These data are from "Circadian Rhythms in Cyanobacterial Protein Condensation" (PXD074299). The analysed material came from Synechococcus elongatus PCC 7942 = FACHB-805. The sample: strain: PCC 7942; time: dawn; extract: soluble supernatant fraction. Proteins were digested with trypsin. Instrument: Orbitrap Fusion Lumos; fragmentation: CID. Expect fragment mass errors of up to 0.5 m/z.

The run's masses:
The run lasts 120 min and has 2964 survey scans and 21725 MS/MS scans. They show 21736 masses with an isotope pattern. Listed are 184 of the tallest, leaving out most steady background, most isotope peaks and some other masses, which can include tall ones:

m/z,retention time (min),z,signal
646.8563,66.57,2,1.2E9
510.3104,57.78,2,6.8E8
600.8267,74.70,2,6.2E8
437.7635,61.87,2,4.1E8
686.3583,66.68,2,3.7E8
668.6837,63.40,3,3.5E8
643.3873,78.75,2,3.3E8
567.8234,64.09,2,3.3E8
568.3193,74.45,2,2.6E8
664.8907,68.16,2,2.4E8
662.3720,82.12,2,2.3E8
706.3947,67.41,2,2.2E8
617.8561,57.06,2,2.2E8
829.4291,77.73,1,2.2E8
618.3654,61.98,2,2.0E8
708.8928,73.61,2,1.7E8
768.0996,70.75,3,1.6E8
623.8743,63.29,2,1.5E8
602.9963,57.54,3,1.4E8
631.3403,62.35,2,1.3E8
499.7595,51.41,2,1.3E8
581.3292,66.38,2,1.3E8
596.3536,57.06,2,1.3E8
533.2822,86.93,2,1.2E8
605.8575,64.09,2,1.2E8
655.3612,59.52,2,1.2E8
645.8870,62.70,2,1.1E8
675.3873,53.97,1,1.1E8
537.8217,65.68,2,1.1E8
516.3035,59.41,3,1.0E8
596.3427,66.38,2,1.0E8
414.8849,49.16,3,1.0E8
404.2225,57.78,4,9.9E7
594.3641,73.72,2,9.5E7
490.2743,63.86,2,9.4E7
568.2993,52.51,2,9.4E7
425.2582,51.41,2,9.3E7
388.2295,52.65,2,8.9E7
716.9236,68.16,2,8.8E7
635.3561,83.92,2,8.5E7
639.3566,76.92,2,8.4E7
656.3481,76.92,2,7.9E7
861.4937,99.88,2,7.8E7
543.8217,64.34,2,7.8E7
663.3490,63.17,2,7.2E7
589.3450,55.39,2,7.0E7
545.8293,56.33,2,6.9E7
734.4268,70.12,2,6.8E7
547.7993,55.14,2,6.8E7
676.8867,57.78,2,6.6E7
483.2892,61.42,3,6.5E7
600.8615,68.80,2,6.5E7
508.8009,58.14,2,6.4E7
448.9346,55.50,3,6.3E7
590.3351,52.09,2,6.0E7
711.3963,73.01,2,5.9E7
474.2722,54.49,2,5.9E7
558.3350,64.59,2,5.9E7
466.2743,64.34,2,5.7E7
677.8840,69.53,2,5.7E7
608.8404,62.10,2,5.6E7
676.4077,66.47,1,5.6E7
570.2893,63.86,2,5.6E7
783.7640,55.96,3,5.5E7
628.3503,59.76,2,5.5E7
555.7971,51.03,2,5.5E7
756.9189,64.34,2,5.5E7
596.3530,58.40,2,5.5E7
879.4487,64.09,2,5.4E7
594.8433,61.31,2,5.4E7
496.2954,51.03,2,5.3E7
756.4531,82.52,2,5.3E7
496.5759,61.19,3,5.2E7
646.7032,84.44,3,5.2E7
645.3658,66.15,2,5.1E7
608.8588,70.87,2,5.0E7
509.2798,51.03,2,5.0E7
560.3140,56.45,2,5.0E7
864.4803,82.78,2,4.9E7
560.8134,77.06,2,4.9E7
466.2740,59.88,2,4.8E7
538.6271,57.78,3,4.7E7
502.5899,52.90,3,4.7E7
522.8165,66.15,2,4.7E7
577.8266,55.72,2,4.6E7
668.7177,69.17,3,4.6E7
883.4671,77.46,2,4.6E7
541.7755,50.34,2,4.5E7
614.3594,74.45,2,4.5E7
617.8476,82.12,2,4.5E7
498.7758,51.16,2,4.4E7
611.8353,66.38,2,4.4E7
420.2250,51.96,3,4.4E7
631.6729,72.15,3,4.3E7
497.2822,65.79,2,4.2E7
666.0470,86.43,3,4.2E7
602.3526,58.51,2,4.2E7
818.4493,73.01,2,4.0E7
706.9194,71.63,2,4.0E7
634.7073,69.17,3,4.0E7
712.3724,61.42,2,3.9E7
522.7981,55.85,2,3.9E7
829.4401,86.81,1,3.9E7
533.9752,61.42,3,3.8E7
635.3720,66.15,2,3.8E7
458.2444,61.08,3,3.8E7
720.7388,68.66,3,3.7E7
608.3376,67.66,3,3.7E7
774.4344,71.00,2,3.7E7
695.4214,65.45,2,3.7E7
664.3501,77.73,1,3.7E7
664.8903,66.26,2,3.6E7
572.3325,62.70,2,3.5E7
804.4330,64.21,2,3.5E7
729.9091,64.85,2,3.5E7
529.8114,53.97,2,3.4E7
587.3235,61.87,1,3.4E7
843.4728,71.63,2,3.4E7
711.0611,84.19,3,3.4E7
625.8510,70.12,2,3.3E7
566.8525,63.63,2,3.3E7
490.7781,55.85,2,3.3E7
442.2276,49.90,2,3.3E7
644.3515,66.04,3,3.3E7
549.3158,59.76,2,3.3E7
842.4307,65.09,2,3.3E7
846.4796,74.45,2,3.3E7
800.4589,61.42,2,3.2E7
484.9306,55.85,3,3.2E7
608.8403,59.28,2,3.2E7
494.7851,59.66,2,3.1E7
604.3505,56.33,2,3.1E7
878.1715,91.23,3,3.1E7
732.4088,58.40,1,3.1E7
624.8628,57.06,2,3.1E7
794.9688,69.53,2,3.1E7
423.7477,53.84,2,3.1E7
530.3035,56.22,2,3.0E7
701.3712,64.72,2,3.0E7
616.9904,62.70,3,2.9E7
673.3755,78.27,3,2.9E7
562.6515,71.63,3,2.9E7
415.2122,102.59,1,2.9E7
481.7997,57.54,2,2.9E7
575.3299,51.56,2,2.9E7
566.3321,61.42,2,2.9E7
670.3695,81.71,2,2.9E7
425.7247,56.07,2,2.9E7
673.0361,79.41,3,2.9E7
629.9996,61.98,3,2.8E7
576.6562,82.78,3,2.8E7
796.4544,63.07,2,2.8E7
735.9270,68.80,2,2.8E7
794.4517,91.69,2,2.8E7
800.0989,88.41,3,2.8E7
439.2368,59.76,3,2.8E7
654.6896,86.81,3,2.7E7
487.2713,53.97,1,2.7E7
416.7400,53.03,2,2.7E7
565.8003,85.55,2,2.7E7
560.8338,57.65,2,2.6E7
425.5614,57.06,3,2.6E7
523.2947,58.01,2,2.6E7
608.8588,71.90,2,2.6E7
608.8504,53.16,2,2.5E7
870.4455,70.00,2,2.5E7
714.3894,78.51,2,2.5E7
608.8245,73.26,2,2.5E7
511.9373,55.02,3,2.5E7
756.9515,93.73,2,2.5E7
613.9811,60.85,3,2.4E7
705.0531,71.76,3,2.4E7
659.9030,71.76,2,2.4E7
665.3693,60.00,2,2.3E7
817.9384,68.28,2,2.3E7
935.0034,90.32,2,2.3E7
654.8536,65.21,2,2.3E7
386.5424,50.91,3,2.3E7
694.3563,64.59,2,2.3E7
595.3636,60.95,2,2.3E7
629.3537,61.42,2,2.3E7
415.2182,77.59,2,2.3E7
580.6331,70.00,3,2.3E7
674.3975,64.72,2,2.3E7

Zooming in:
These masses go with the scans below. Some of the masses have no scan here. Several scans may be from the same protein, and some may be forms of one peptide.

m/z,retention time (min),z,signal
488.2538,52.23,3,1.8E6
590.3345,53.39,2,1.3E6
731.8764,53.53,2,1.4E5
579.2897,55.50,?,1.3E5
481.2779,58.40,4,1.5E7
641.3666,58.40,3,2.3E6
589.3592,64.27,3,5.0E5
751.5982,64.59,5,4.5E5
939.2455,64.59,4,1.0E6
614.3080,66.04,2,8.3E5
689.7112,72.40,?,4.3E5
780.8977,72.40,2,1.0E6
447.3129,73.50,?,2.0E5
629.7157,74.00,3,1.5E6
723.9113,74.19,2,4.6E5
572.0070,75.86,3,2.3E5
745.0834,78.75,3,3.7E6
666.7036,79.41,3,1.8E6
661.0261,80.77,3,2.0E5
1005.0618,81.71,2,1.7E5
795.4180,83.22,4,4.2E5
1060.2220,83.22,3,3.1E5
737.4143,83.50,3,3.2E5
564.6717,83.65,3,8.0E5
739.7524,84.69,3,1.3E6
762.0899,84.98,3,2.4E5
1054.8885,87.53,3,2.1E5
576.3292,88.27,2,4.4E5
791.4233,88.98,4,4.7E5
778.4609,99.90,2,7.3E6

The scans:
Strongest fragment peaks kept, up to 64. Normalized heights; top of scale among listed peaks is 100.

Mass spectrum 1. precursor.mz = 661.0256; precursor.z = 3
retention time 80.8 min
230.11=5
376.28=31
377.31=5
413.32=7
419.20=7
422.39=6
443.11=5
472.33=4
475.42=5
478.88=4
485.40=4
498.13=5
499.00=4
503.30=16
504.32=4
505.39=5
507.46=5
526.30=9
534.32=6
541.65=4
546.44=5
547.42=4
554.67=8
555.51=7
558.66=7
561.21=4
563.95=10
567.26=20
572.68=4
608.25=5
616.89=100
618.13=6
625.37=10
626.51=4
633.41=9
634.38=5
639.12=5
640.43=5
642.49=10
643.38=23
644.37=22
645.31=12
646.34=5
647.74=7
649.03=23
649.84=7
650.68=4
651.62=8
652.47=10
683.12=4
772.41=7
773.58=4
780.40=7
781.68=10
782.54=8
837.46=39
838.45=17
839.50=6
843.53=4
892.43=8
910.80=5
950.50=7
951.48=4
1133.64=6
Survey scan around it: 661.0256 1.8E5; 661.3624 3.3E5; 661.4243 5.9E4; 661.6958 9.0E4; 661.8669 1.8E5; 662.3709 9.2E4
Interpreted peaks:
- y9++, 526.30
- y4+, 534.32
- b9-H2O++, 563.95
- y5+, 633.41
- y5+ M+1, 634.38
- b5+, 772.41
- b5+ M+1, 773.58
- y6+, 780.40
- y7+, 837.46
- b6+, 843.53
- y8+, 950.50
- y8+ M+1, 951.48
Proposed peptides:
1. LEGDK[TMT6plex]ASTLGFVDLMR (99%)

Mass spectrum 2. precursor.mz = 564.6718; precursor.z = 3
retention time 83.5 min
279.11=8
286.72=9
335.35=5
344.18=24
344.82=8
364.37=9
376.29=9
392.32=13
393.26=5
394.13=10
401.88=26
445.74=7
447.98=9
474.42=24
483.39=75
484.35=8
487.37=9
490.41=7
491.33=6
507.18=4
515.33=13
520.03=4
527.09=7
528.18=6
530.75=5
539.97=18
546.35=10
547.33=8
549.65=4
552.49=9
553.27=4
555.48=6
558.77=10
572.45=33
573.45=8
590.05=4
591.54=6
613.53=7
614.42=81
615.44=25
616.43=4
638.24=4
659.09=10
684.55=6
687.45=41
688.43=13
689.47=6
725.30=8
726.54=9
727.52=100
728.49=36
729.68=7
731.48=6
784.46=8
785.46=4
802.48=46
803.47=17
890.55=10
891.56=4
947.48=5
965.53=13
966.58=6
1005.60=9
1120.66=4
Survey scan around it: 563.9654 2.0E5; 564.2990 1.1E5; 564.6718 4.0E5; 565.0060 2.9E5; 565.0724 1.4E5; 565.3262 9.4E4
Interpreted peaks:
- y3++, 286.72
- y4++, 344.18
- b5++, 364.37
- y1+, 376.29
- y5++, 401.88
- b6++, 445.74
- y6-H2O++, 474.42
- y6++, 483.39
- a3+, 487.37
- b3+, 515.33
- y7++, 539.97
- y3-NH3+, 555.48
- precursor-H2O+++, 558.77
- y3+, 572.45
- y3+ M+1, 573.45
- b4+, 614.42
- b4+ M+1, 615.44
- b10++, 659.09
- y4+, 687.45
- y4+ M+1, 688.43
- b5+, 727.52
- b5+ M+1, 728.49
- y5-H2O+, 784.46
- y5+, 802.48
- y5+ M+1, 803.47
- b6+, 890.55
- b6+ M+1, 891.56
- y6-H2O+, 947.48
- y6+, 965.53
- y6+ M+1, 966.58
- b7+, 1005.60
- b8+, 1120.66
Proposed peptides:
1. [TMT6plex]-ATLVIYDDLT[Dehydrated]K[TMT6plex] (85%)
2. another sequence or form (15%)

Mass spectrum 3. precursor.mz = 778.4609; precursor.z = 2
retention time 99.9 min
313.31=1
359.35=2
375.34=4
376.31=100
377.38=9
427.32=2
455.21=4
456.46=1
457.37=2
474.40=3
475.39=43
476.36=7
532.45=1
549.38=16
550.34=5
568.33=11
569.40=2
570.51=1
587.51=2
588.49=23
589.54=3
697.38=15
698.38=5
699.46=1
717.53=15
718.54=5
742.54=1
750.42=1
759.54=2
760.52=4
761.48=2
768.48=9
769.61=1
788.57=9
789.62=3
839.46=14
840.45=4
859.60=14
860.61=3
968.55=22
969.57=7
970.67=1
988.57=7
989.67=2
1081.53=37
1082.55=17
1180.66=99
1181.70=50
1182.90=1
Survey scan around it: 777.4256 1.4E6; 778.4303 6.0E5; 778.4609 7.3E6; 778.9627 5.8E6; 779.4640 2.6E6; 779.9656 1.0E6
Interpreted peaks:
- y1+, 376.31
- y1+ M+1, 377.38
- y2-H2O+, 457.37
- y2+, 475.39
- y2+ M+1, 476.36
- y3-H2O+, 588.49
- y3-H2O+ M+1, 589.54
- b2-NH3+ or y4-H2O+, 717.53
- b5+, 1081.53
- b5+ M+1, 1082.55
- b6+, 1180.66
- b6+ M+1, 1181.70
Proposed peptides:
1. [TMT6plex]-K[TMT6plex]M[Oxidation]SEMVK[TMT6plex] (20%)
2. [TMT6plex]-K[TMT6plex]MSEM[Oxidation]VK[TMT6plex] (10%)
3. another sequence or form (70%)

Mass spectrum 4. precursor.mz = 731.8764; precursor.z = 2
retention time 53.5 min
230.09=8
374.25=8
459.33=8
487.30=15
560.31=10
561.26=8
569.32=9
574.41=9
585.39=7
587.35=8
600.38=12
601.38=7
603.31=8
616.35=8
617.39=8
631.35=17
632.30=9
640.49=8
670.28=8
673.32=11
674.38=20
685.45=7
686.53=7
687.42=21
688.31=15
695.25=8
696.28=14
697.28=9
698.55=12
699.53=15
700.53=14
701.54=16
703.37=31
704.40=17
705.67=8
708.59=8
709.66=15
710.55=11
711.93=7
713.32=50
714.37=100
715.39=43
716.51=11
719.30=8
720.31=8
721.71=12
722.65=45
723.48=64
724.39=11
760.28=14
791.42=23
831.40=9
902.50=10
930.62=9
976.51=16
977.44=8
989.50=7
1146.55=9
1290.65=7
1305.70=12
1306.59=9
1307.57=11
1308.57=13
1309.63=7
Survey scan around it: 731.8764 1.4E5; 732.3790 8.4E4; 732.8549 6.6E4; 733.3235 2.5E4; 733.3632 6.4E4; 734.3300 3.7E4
Interpreted peaks:
- b2+, 374.25
- a3+, 459.33
- b3+, 487.30
- b4+, 574.41
- b5-H2O+, 685.45
- b5+, 703.37
- b5+ M+1, 704.40
- precursor-H2O++, 722.65
- y7+, 760.28
- b6+, 831.40
- b7+, 902.50
- y9+, 976.51
- y9+ M+1, 977.44
- b8+, 989.50
- y11+, 1146.55
Proposed peptides:
1. [TMT6plex]-SGISEQASANNR (99%)

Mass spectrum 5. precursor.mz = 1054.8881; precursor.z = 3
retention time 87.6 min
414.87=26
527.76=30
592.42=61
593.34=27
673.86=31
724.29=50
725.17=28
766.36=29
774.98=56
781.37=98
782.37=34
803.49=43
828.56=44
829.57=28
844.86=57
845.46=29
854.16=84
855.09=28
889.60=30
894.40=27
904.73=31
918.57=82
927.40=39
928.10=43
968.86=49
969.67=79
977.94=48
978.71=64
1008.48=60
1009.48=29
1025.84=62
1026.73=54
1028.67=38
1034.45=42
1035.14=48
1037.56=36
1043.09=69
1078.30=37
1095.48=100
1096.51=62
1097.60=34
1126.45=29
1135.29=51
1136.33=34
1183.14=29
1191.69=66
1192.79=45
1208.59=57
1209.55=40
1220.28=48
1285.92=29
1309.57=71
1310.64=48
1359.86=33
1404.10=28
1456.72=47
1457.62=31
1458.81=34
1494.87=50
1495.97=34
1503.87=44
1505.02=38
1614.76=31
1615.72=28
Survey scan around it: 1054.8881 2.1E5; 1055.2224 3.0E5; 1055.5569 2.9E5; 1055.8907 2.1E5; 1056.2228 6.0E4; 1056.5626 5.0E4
Interpreted peaks:
- b3++, 414.87
- b5++, 527.76
- b6++, 592.42
- b7++, 673.86
- y6+, 724.29
- y6+ M+1, 725.17
- b9++, 774.98
- y7+, 781.37
- y7+ M+1, 782.37
- b10++, 803.49
- b3+, 828.56
- b3+ M+1, 829.57
- b11++, 854.16
- y8+, 894.40
- b12++, 927.40
- b13++, 977.94
- y9+, 1008.48
- y9+ M+1, 1009.48
- b14++, 1034.45
- b15++, 1078.30
- y10+, 1095.48
- y10+ M+1, 1096.51
- b16-H2O++ or b16-NH3++, 1126.45
- b16++, 1135.29
- b17-NH3++ or b17-H2O++, 1183.14
- b17++, 1191.69
- y11+, 1208.59
- y11+ M+1, 1209.55
- b18++, 1220.28
- b19++, 1285.92
- y12+, 1309.57
- y12+ M+1, 1310.64
- y13+, 1456.72
- y13+ M+1, 1457.62
- b23++, 1494.87
- y15+, 1614.76
- y15+ M+1, 1615.72
Proposed peptides:
1. [TMT6plex]-QLK[TMT6plex]PEEYTTGTFTLSNLGMFGVDR (99%)

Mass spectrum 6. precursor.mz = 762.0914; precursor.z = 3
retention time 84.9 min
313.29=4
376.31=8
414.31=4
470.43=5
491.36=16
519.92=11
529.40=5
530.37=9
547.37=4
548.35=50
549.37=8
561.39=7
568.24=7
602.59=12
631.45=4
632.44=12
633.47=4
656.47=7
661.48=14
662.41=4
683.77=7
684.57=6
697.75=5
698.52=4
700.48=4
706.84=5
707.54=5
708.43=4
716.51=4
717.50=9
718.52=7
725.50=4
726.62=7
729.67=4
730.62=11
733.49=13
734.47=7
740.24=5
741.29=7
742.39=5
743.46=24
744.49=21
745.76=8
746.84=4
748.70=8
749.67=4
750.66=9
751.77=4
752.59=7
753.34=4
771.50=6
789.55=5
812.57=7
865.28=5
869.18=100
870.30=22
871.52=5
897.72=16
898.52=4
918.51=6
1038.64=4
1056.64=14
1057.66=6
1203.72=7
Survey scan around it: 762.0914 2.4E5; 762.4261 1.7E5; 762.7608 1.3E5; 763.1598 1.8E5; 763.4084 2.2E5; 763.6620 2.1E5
Interpreted peaks:
- y1+, 376.31
- y2+, 491.36
- b10-H2O++, 519.92
- b3+, 529.40
- y3-H2O+, 530.37
- y3+, 548.35
- y3+ M+1, 549.37
- b11++, 602.59
- y4+, 661.48
- y4+ M+1, 662.41
- b6+, 700.48
- a7+, 743.46
- b13++ or y11-H2O++, 748.70
- y5+, 789.55
- b15++, 869.18
- b16++, 897.72
- y6+, 918.51
- b10-H2O+, 1038.64
- b10+, 1056.64
- b10+ M+1, 1057.66
- b11+, 1203.72
Proposed peptides:
1. [TMT6plex]-TVVGGGAVSVFYEQLGDK[TMT6plex] (99%)

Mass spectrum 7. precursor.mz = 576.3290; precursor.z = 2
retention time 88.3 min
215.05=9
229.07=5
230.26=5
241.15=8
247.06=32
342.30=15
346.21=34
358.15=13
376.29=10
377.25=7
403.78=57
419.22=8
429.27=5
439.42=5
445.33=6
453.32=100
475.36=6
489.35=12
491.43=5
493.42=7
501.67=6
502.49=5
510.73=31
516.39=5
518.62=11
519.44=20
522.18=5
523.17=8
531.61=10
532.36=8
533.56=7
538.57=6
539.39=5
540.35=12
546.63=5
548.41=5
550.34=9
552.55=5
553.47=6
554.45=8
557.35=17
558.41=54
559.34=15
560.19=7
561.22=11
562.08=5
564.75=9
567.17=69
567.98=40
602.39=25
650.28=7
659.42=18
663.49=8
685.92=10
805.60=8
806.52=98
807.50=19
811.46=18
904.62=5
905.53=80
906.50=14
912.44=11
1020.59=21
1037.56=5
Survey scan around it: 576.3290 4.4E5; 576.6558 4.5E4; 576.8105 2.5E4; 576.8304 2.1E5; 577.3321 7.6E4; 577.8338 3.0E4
Interpreted peaks:
- y2-H2O+, 229.07
- y2+, 247.06
- y3+, 346.21
- y4-H2O+, 475.36
- b3+, 489.35
- y4+, 493.42
- y5+, 550.34
- precursor-H2O++, 567.17
- b4+, 602.39
- b5+, 659.42
- y6+, 663.49
- b6+, 806.52
- b6+ M+1, 807.50
- b7+, 905.53
- b7+ M+1, 906.50
- b8+, 1020.59
Proposed peptides:
1. [TMT6plex]-ASTLGFVDL (99%)

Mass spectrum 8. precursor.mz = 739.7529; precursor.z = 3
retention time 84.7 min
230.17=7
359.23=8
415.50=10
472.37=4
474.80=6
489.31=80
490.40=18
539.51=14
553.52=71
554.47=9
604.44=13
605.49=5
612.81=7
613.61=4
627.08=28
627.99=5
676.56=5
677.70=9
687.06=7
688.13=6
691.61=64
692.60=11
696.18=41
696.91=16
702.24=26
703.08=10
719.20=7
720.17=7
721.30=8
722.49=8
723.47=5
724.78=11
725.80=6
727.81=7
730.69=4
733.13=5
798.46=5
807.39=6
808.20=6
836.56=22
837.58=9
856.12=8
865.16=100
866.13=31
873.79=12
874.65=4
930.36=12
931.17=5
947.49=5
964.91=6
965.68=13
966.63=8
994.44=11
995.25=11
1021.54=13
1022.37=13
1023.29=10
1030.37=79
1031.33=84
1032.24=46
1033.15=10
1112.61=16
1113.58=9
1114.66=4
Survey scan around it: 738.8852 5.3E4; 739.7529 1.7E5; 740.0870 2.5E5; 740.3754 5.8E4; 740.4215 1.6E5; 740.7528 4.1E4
Interpreted peaks:
- b1+, 359.23
- b3++, 415.50
- y2+, 489.31
- y2+ M+1, 490.40
- b5++, 553.52
- y3+, 604.44
- y3+ M+1, 605.49
- b6++, 627.08
- b7++, 691.61
- b11+++, 696.18
- b9-H2O++, 798.46
- b9++, 807.39
- y5+, 836.56
- y5+ M+1, 837.58
- b10-H2O++, 856.12
- b10++, 865.16
- y10++, 873.79
- y11++, 930.36
- y6+, 965.68
- y6+ M+1, 966.63
- y7+, 1112.61
- y7+ M+1, 1113.58
Proposed peptides:
1. [TMT6plex]-EIK[TMT6plex]FEFETMDK[TMT6plex]L (99%)

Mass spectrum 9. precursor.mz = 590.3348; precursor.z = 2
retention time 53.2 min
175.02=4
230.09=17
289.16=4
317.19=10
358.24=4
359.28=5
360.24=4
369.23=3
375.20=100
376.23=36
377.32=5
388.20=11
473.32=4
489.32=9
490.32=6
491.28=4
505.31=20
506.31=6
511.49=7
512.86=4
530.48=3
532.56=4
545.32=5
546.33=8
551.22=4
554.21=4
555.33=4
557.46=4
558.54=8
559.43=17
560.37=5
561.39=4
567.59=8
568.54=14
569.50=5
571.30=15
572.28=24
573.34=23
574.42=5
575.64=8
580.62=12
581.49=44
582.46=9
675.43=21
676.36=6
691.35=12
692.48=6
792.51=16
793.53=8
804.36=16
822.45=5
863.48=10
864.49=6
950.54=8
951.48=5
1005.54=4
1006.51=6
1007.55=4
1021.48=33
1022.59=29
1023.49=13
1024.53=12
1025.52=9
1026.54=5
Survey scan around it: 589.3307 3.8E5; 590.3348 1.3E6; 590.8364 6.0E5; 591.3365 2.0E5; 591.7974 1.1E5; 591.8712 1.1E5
Interpreted peaks:
- a1+, 289.16
- b1+, 317.19
- y1-H2O+, 358.24
- y1-NH3+, 359.28
- b2+, 388.20
- b3+, 489.32
- y2+, 505.31
- y2+ M+1, 506.31
- b4+, 546.33
- precursor-H2O++, 581.49
- b5+, 675.43
- b5+ M+1, 676.36
- y4+, 691.35
- y4+ M+1, 692.48
- y5+, 792.51
- y5+ M+1, 793.53
- b6+, 804.36
- y6+, 863.48
- y6+ M+1, 864.49
Proposed peptides:
1. [TMT6plex]-SATGEEK[TMT6plex] (99%)

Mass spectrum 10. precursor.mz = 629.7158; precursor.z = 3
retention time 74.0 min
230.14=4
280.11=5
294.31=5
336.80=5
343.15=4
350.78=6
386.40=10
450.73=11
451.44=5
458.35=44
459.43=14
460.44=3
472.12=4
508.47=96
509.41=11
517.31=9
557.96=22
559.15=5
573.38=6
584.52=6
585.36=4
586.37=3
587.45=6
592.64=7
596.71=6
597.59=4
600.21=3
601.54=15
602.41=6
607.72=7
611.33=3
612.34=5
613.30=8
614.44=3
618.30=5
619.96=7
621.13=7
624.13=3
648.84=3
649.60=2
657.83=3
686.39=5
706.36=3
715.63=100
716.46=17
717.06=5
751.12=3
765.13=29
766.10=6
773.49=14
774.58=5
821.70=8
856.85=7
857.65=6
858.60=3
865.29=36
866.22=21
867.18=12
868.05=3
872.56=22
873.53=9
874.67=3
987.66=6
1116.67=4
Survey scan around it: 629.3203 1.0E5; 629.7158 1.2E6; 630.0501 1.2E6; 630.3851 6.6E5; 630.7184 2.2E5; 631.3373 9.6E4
Interpreted peaks:
- b3++, 386.40
- b4++, 450.73
- y4+, 458.35
- y4+ M+1, 459.43
- b5++, 508.47
- b6++, 557.96
- y5+, 573.38
- b1+, 587.45
- b7++, 601.54
- y6+, 686.39
- b9++, 715.63
- b10++, 765.13
- y7+, 773.49
- y7+ M+1, 774.58
- b11++, 821.70
- y8+, 872.56
- y8+ M+1, 873.53
- y10+, 1116.67
Proposed peptides:
1. [TMT6plex]-K[TMT6plex]LAEDVSLDVIAR (99%)

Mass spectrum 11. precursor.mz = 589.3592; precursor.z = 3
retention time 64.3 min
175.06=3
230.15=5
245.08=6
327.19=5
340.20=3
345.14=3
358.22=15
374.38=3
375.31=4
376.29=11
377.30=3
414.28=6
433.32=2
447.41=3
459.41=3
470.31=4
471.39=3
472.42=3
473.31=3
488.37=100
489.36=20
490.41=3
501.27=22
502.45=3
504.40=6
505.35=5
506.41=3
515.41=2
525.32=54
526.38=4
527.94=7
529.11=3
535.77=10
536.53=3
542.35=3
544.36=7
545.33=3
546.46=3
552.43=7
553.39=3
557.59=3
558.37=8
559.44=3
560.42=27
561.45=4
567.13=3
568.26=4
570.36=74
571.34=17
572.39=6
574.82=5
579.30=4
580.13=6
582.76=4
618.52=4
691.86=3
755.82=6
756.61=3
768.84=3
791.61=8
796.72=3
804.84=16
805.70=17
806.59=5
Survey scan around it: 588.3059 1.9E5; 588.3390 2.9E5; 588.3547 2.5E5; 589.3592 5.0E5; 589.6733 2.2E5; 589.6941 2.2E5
Interpreted peaks: none made
Proposed peptides: unidentified

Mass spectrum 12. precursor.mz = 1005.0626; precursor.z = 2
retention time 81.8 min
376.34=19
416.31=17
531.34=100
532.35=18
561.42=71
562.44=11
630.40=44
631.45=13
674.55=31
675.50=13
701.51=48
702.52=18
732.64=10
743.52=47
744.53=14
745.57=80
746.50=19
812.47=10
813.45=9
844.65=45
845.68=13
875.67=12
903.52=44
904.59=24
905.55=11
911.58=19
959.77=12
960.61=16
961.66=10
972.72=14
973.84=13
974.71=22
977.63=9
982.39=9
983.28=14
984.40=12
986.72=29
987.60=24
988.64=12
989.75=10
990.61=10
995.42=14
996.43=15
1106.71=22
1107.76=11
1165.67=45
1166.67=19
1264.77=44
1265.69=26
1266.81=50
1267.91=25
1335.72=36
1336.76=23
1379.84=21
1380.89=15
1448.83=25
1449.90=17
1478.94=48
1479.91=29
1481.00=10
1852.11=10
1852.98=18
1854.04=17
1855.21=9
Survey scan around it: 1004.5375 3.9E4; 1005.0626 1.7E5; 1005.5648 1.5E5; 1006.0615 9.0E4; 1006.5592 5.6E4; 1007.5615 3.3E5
Interpreted peaks:
- y1+, 376.34
- b2+, 416.31
- b3+, 531.34
- b3+ M+1, 532.35
- y3+, 561.42
- y3+ M+1, 562.44
- b4+, 630.40
- b4+ M+1, 631.45
- y4+, 674.55
- y4+ M+1, 675.50
- b5+, 743.52
- b5+ M+1, 744.53
- y5+, 745.57
- y5+ M+1, 746.50
- y6+, 844.65
- y6+ M+1, 845.68
- b6+, 903.52
- b6+ M+1, 904.59
- precursor-H2O++, 996.43
- y8+, 1106.71
- y8+ M+1, 1107.76
- b8+, 1165.67
- b8+ M+1, 1166.67
- b9+, 1264.77
- b9+ M+1, 1265.69
- y9+, 1266.81
- y9+ M+1, 1267.91
- b10+, 1335.72
- b10+ M+1, 1336.76
- y10+, 1379.84
- y10+ M+1, 1380.89
- b11+, 1448.83
- b11+ M+1, 1449.90
- y11+, 1478.94
- y11+ M+1, 1479.91
Proposed peptides:
1. [TMT6plex]-GEDVIC[Carbamidomethyl]VYVAIGQK[TMT6plex] (99%)

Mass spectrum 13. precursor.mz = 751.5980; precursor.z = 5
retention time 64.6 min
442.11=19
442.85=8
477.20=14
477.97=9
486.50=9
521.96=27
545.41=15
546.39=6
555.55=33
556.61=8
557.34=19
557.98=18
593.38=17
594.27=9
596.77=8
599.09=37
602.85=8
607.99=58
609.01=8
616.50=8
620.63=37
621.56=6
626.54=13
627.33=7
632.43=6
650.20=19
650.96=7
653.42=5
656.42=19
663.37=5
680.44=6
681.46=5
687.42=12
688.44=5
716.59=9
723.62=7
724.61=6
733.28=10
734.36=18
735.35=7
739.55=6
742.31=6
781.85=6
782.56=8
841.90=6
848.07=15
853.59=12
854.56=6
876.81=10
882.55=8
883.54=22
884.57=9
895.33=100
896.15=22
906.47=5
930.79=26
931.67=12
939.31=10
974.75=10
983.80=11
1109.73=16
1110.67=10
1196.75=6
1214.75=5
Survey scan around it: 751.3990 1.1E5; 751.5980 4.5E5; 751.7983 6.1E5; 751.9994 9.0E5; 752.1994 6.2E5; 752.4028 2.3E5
Interpreted peaks:
- y5+, 545.41
- y5+ M+1, 546.39
- y11++, 555.55
- b3+, 557.34
- y12++, 599.09
- b12++, 607.99
- y6+, 616.50
- y7+, 687.42
- y7+ M+1, 688.44
- b8-H2O+, 882.55
- y9+, 883.54
- y9+ M+1, 884.57
- y18++, 895.33
- y19++, 930.79
- b21-H2O++, 974.75
- b21++, 983.80
- y11+, 1109.73
- y11+ M+1, 1110.67
- b12+, 1214.75
Proposed peptides:
1. [TMT6plex]-QQAAGAGSAAATPATPAATAAPEPVAVSPEPVAAPTATR (90%)

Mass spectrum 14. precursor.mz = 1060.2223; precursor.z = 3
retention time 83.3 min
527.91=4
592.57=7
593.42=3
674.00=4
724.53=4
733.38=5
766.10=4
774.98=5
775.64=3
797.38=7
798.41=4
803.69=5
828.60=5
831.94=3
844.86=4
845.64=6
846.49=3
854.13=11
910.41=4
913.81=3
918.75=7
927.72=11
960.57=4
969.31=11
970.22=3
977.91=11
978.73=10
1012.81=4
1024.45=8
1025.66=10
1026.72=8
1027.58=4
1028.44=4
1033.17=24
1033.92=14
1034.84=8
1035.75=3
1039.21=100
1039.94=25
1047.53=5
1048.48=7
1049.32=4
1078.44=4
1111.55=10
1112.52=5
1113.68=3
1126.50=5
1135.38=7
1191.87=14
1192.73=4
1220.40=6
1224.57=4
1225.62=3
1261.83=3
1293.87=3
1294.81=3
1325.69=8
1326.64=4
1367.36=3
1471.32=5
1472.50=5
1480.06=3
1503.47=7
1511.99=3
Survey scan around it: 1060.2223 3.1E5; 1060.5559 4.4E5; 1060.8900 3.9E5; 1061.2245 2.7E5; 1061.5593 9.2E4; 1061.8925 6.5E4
Compared with scan 5, the neutral mass is about 16.00 Da heavier. Shared peaks include scan 5's b3+, b5++, b7++, b9++, b11++, b12++, b13++ and b17++. Shifted by that mass, divided by the ion's charge: scan 5's b19++ to 1293.87, y7+ to 797.38, y8+ to 910.41, y9+ to 1024.45, y10+ to 1111.55.
Interpreted peaks:
- b5++, 527.91
- b7++, 674.00
- b8++, 724.53
- b9++, 774.98
- y7+, 797.38
- y7+ M+1, 798.41
- b3+, 828.60
- b11++, 854.13
- y8+, 910.41
- b12++, 927.72
- b13-H2O++, 969.31
- b13++, 977.91
- y9+, 1024.45
- b14-H2O++, 1025.66
- y10+, 1111.55
- y10+ M+1, 1112.52
- b17++, 1191.87
- y11+, 1224.57
- y11+ M+1, 1225.62
- b19++, 1293.87
- y12+, 1325.69
- y12+ M+1, 1326.64
- b20++, 1367.36
Proposed peptides:
1. [TMT6plex]-QLK[TMT6plex]PEEYTTGTFTLSNLGM[Oxidation]FGVDR (99%)

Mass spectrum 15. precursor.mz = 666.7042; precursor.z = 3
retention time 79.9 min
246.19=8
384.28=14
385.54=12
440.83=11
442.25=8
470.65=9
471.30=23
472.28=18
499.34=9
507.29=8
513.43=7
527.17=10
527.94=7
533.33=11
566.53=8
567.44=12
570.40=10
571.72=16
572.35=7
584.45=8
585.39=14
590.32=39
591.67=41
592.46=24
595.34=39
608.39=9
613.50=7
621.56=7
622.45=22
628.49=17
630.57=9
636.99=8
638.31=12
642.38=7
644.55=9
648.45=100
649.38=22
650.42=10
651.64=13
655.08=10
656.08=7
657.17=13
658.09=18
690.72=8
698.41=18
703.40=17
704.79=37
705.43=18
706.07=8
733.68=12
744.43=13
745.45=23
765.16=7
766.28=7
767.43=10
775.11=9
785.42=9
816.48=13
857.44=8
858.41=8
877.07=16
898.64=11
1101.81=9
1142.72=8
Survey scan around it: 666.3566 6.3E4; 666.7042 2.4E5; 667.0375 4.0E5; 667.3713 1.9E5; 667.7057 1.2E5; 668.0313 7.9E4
Interpreted peaks:
- y2+, 246.19
- b5++, 442.25
- y5+, 533.33
- y6-H2O+, 572.35
- y6+, 590.32
- b8++, 591.67
- b3+, 642.38
- b9++, 648.45
- y7+, 703.40
- b10++, 704.79
- b11++, 733.68
- b12-H2O++, 775.11
- y8+, 816.48
- b14++, 877.07
Proposed peptides:
1. [TMT6plex]-QFHQLGLELLGTADAR (99%)

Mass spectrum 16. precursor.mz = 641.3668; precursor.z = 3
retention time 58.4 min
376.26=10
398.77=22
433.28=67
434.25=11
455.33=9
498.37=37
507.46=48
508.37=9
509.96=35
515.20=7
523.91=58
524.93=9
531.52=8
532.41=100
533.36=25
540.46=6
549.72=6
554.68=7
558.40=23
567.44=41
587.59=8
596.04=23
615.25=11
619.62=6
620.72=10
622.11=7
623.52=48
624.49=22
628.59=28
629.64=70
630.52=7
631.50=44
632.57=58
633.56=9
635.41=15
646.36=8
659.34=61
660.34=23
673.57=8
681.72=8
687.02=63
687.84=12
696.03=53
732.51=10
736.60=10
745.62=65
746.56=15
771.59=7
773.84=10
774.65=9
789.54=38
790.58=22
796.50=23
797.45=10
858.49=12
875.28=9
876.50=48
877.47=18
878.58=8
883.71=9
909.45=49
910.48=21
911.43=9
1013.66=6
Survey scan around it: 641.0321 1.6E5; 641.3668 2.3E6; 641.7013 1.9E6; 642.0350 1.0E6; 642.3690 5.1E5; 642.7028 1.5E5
Interpreted peaks:
- y1+, 376.26
- b6++, 398.77
- y2+, 433.28
- y2+ M+1, 434.25
- b7++, 455.33
- y13+++ or y8-H2O++, 498.37
- y8++, 507.46
- b8++, 523.91
- y3+, 532.41
- y3+ M+1, 533.36
- b9-H2O++, 558.40
- b9++, 567.44
- b10++, 596.04
- y4+, 631.50
- y10++, 632.57
- precursor-H2O+++, 635.41
- b11++, 646.36
- b5+, 659.34
- b5+ M+1, 660.34
- b12-H2O++, 687.02
- b12++, 696.03
- y5+, 732.51
- b13-H2O++, 736.60
- b13++, 745.62
- y6-H2O+, 771.59
- b14++, 773.84
- y6+, 789.54
- b6+, 796.50
- b6+ M+1, 797.45
- y7-H2O+, 858.49
- y7+, 876.50
- y7+ M+1, 877.47
- b7+, 909.45
- b7+ M+1, 910.48
- y8+, 1013.66
Proposed peptides:
1. [TMT6plex]-LSGGDHLHSGTVVGK[TMT6plex] (99%)

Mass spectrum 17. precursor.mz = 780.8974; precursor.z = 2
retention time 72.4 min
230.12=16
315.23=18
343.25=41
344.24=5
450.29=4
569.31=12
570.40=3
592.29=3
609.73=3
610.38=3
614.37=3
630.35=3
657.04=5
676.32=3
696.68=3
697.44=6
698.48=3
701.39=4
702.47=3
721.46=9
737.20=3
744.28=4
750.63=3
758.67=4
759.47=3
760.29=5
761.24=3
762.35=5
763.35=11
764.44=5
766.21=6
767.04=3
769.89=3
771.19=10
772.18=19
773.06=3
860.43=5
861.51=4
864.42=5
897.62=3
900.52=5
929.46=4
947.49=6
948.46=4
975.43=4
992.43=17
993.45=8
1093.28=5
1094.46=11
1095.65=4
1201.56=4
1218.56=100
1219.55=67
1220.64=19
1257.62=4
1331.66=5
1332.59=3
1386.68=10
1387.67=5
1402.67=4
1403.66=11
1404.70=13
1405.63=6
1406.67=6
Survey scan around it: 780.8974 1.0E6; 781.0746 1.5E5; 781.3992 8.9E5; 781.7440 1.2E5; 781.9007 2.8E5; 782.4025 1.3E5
Interpreted peaks:
- a1+, 315.23
- b1+, 343.25
- b3+, 569.31
- b3+ M+1, 570.40
- y9++, 609.73
- y4+, 614.37
- b4+, 697.44
- b4+ M+1, 698.48
- y5+, 701.39
- precursor-H2O++, 772.18
- b5+, 860.43
- y6+, 864.42
- b6-H2O+, 929.46
- b6+, 947.49
- b6+ M+1, 948.46
- y7-NH3+, 975.43
- y7+, 992.43
- y7+ M+1, 993.45
- b7+, 1094.46
- b7+ M+1, 1095.65
- y9-NH3+, 1201.56
- y9+, 1218.56
- y9+ M+1, 1219.55
- b8+, 1257.62
- b9+, 1386.68
- b9+ M+1, 1387.67
Proposed peptides:
1. [TMT6plex]-LPEQYSFYER (99%)

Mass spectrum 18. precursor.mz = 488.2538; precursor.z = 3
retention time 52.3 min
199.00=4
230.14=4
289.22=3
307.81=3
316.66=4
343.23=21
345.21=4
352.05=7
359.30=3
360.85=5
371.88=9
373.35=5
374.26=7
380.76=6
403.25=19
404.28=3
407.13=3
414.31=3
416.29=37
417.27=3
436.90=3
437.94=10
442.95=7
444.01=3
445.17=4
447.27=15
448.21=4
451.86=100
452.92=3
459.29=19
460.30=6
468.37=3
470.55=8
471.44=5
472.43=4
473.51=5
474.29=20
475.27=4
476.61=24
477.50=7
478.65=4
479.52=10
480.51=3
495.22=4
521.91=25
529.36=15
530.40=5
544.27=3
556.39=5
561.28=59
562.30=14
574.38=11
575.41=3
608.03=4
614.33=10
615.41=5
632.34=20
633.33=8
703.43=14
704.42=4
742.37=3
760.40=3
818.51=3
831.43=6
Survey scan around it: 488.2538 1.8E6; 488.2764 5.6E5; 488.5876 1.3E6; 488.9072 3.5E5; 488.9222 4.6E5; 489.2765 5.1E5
The same neutral mass as scan 4, at another charge. The peaks in common include that scan's b2+, b4+, b5+, b6+ and y7+.
Interpreted peaks:
- y6++, 316.66
- y7-H2O++, 371.88
- b2+, 374.26
- y7++, 380.76
- y3+, 403.25
- y3+ M+1, 404.28
- b6++, 416.29
- b7++, 451.86
- a3+, 459.29
- y4+, 474.29
- y4+ M+1, 475.27
- b9-H2O++, 521.91
- y5-NH3+, 544.27
- b4-H2O+, 556.39
- y5+, 561.28
- y5+ M+1, 562.30
- b4+, 574.38
- b4+ M+1, 575.41
- y6-H2O+, 614.33
- y6-H2O+ M+1, 615.41
- y6+, 632.34
- y6+ M+1, 633.33
- b5+, 703.43
- b5+ M+1, 704.42
- y7+, 760.40
- b6+, 831.43
Proposed peptides:
1. [TMT6plex]-SGISEQASANNR (99%)

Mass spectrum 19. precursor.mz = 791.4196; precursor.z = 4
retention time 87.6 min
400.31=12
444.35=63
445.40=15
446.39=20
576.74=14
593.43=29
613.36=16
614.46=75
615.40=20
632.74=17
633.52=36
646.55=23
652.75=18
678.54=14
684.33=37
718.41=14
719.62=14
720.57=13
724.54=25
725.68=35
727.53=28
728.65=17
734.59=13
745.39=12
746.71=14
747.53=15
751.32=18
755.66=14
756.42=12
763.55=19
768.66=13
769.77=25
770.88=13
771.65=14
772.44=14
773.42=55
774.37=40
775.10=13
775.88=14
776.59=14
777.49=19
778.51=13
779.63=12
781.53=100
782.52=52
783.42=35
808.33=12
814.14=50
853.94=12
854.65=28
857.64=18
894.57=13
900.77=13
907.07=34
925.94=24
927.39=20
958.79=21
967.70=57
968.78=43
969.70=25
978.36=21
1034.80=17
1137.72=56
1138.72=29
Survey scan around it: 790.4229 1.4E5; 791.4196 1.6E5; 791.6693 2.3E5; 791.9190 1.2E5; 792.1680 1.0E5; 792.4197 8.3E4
Same neutral mass as scan 5, at another charge and at about the same time. The peaks in common include that scan's b9++, b13++, b14++, y6+, y7+ and y8+.
Interpreted peaks:
- y4+, 446.39
- y5+, 593.43
- y6+, 724.54
- y7-H2O+, 763.55
- b9++, 775.10
- y7+, 781.53
- y7+ M+1, 782.52
- y15++, 808.33
- y8+, 894.57
- b13++, 978.36
- b14++, 1034.80
Proposed peptides:
1. [TMT6plex]-QLK[TMT6plex]PEEYTTGTFTLSNLGMFGVDR (99%)

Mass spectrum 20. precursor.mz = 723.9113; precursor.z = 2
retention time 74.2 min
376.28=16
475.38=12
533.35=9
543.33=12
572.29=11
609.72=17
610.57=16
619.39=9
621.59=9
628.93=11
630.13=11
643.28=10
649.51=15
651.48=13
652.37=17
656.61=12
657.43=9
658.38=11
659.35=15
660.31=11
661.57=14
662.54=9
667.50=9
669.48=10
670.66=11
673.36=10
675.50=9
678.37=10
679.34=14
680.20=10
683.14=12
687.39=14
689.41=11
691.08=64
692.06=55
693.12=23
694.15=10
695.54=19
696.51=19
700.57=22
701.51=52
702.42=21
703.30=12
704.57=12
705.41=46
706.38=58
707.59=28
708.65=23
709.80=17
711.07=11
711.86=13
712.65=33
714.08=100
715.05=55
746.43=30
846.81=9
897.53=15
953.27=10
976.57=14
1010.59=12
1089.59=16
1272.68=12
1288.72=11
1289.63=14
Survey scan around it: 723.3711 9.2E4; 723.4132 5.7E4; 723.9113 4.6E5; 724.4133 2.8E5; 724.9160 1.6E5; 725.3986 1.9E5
Interpreted peaks:
- b3+, 572.29
- y5+, 649.51
- a4+, 673.36
- b4+, 701.51
- b4+ M+1, 702.42
- y6+, 746.43
- b6+, 897.53
- y8+, 976.57
- b7+, 1010.59
- y9+, 1089.59
- b9+, 1272.68
Proposed peptides:
1. [TMT6plex]-QLTEPVIFDR (99%)

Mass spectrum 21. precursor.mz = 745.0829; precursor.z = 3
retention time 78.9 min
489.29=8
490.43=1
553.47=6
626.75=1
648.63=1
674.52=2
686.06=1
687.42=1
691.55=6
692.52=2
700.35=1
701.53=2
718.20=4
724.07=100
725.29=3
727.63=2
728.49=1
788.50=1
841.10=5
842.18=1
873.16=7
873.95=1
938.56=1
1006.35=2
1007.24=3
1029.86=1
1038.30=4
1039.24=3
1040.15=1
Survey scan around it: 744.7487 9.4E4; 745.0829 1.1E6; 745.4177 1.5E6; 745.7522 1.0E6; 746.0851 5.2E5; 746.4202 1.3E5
Compared with scan 8, the neutral mass is about 15.99 Da heavier. Shared peaks include that scan's b5++, b7++ and y2+.
Interpreted peaks:
- y2+, 489.29
- y2+ M+1, 490.43
- b5++, 553.47
- b7++, 691.55
Proposed peptides:
1. [TMT6plex]-EIK[TMT6plex]FEFETM[Oxidation]DK[TMT6plex]L (90%)

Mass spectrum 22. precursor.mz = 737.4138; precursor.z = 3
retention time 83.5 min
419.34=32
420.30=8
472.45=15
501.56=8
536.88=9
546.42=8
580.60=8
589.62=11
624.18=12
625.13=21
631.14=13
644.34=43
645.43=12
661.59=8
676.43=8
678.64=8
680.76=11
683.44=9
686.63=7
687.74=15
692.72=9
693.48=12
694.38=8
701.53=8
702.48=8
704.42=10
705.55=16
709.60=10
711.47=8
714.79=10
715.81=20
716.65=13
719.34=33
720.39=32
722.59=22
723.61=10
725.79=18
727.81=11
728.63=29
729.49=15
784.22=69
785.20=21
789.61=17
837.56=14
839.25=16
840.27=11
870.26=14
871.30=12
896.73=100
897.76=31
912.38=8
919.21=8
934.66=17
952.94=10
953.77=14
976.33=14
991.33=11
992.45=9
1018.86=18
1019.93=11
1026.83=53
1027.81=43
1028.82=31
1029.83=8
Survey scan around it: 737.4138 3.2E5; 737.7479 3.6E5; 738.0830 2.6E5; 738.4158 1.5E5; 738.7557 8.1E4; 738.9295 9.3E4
Interpreted peaks:
- y3+, 419.34
- y3+ M+1, 420.30
- b2+, 472.45
- b6++, 536.88
- b7++ or y14+++, 580.60
- b8++, 631.14
- b4+, 644.34
- b4+ M+1, 645.43
- b9++, 687.74
- y12++, 784.22
- b11++, 789.61
- y7+, 837.56
- b12++, 839.25
- y14++, 870.26
- b13++, 896.73
- y15++, 934.66
- b15++, 1018.86
Proposed peptides:
1. [TMT6plex]-LEGDK[TMT6plex]ASTLGFVDLMR (99%)

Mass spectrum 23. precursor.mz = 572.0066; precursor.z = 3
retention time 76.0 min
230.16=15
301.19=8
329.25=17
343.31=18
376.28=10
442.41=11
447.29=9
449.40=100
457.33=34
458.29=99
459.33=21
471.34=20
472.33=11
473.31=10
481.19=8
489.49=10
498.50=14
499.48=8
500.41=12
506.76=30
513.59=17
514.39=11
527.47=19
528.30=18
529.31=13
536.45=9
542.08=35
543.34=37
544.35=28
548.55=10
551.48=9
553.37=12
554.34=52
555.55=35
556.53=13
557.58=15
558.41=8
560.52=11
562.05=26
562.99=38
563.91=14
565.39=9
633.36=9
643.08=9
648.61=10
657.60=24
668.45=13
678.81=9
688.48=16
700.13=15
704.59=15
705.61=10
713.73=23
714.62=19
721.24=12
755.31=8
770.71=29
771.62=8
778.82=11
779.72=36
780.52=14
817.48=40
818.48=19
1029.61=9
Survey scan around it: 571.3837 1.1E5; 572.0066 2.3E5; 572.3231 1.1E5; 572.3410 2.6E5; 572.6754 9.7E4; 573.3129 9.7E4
Interpreted peaks:
- a1+, 301.19
- b1+, 329.25
- b4++, 343.31
- b6++, 449.40
- y4-NH3+, 471.34
- b10++, 657.60
- b4-NH3+, 668.45
- y6+, 688.48
- b12++, 770.71
- y7+, 817.48
- y7+ M+1, 818.48
- y9+, 1029.61
Proposed peptides:
1. [TMT6plex]-VSIRPDEISSIIR (99%)

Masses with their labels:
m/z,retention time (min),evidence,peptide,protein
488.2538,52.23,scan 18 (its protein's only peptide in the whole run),[TMT6plex]-SGISEQASANNR,Carboxyl-terminal-processing protease (Q31QC5) (rests on one peptide)
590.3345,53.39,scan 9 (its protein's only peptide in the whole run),[TMT6plex]-SATGEEK[TMT6plex],DUF4079 domain-containing protein (Q31R89) (rests on one peptide)
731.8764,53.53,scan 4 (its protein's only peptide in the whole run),[TMT6plex]-SGISEQASANNR,Carboxyl-terminal-processing protease (Q31QC5) (rests on one peptide)
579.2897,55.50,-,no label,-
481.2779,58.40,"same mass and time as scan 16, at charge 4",[TMT6plex]-LSGGDHLHSGTVVGK[TMT6plex],cbbL
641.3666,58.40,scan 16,[TMT6plex]-LSGGDHLHSGTVVGK[TMT6plex],cbbL
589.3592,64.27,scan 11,no label,-
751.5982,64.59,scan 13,[TMT6plex]-QQAAGAGSAAATPATPAATAAPEPVAVSPEPVAAPTATR,Dihydrolipoamide acetyltransferase component of pyruvate dehydrogenase complex (Q31PC1)
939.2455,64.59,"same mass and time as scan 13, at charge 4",[TMT6plex]-QQAAGAGSAAATPATPAATAAPEPVAVSPEPVAAPTATR,Dihydrolipoamide acetyltransferase component of pyruvate dehydrogenase complex (Q31PC1)
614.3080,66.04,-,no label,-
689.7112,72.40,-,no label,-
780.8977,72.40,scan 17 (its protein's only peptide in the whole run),[TMT6plex]-LPEQYSFYER,cikA (rests on one peptide)
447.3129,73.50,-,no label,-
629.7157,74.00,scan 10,[TMT6plex]-K[TMT6plex]LAEDVSLDVIAR,ftsH
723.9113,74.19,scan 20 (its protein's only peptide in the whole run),[TMT6plex]-QLTEPVIFDR,histidine kinase (Q8KPT8) (rests on one peptide)
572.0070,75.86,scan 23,[TMT6plex]-VSIRPDEISSIIR,atpA
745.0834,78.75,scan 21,[TMT6plex]-EIK[TMT6plex]FEFETM[Oxidation]DK[TMT6plex]L,cbbL
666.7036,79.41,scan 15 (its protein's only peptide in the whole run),[TMT6plex]-QFHQLGLELLGTADAR,hisS (rests on one peptide)
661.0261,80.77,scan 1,LEGDK[TMT6plex]ASTLGFVDLMR,cbbL
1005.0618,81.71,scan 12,[TMT6plex]-GEDVIC[Carbamidomethyl]VYVAIGQK[TMT6plex],atpA
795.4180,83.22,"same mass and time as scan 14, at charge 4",[TMT6plex]-QLK[TMT6plex]PEEYTTGTFTLSNLGM[Oxidation]FGVDR,Dihydrolipoamide acetyltransferase component of pyruvate dehydrogenase complex (Q31PC1)
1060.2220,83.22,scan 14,[TMT6plex]-QLK[TMT6plex]PEEYTTGTFTLSNLGM[Oxidation]FGVDR,Dihydrolipoamide acetyltransferase component of pyruvate dehydrogenase complex (Q31PC1)
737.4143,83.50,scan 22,[TMT6plex]-LEGDK[TMT6plex]ASTLGFVDLMR,cbbL
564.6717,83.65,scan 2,[TMT6plex]-ATLVIYDDLT[Dehydrated]K[TMT6plex],atpA
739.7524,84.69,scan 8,[TMT6plex]-EIK[TMT6plex]FEFETMDK[TMT6plex]L,cbbL
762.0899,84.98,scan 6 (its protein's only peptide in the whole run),[TMT6plex]-TVVGGGAVSVFYEQLGDK[TMT6plex],Elongator protein 3 (Q31Q38) (rests on one peptide)
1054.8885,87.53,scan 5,[TMT6plex]-QLK[TMT6plex]PEEYTTGTFTLSNLGMFGVDR,Dihydrolipoamide acetyltransferase component of pyruvate dehydrogenase complex (Q31PC1)
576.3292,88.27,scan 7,[TMT6plex]-ASTLGFVDL,cbbL
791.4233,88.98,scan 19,[TMT6plex]-QLK[TMT6plex]PEEYTTGTFTLSNLGMFGVDR,Dihydrolipoamide acetyltransferase component of pyruvate dehydrogenase complex (Q31PC1)
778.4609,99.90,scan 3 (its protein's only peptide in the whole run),[TMT6plex]-K[TMT6plex]M[Oxidation]SEMVK[TMT6plex] (only a guess),"DNA polymerase III, alpha subunit / Intein (Q31L40), if the peptide is right (rests on one peptide)"

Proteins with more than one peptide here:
- Scans 1, 7, 8, 16, 21 and 22: 4 peptides of Ribulose bisphosphate carboxylase large chain (cbbL, Q31NB3). These scans cover residues 317-347 and 461-472 of its 472 residues.
- Scans 2, 12 and 23: 3 peptides of ATP synthase subunit alpha (atpA, Q31RF1). These scans cover residues 2-14, 189-202 and 256-266 of its 505 residues.
- Scans 5, 13, 14 and 19: 2 peptides of Dihydrolipoamide acetyltransferase component of pyruvate dehydrogenase complex (Synpcc7942_1068, Q31PC1). These scans cover residues 88-126 and 336-359 of its 431 residues.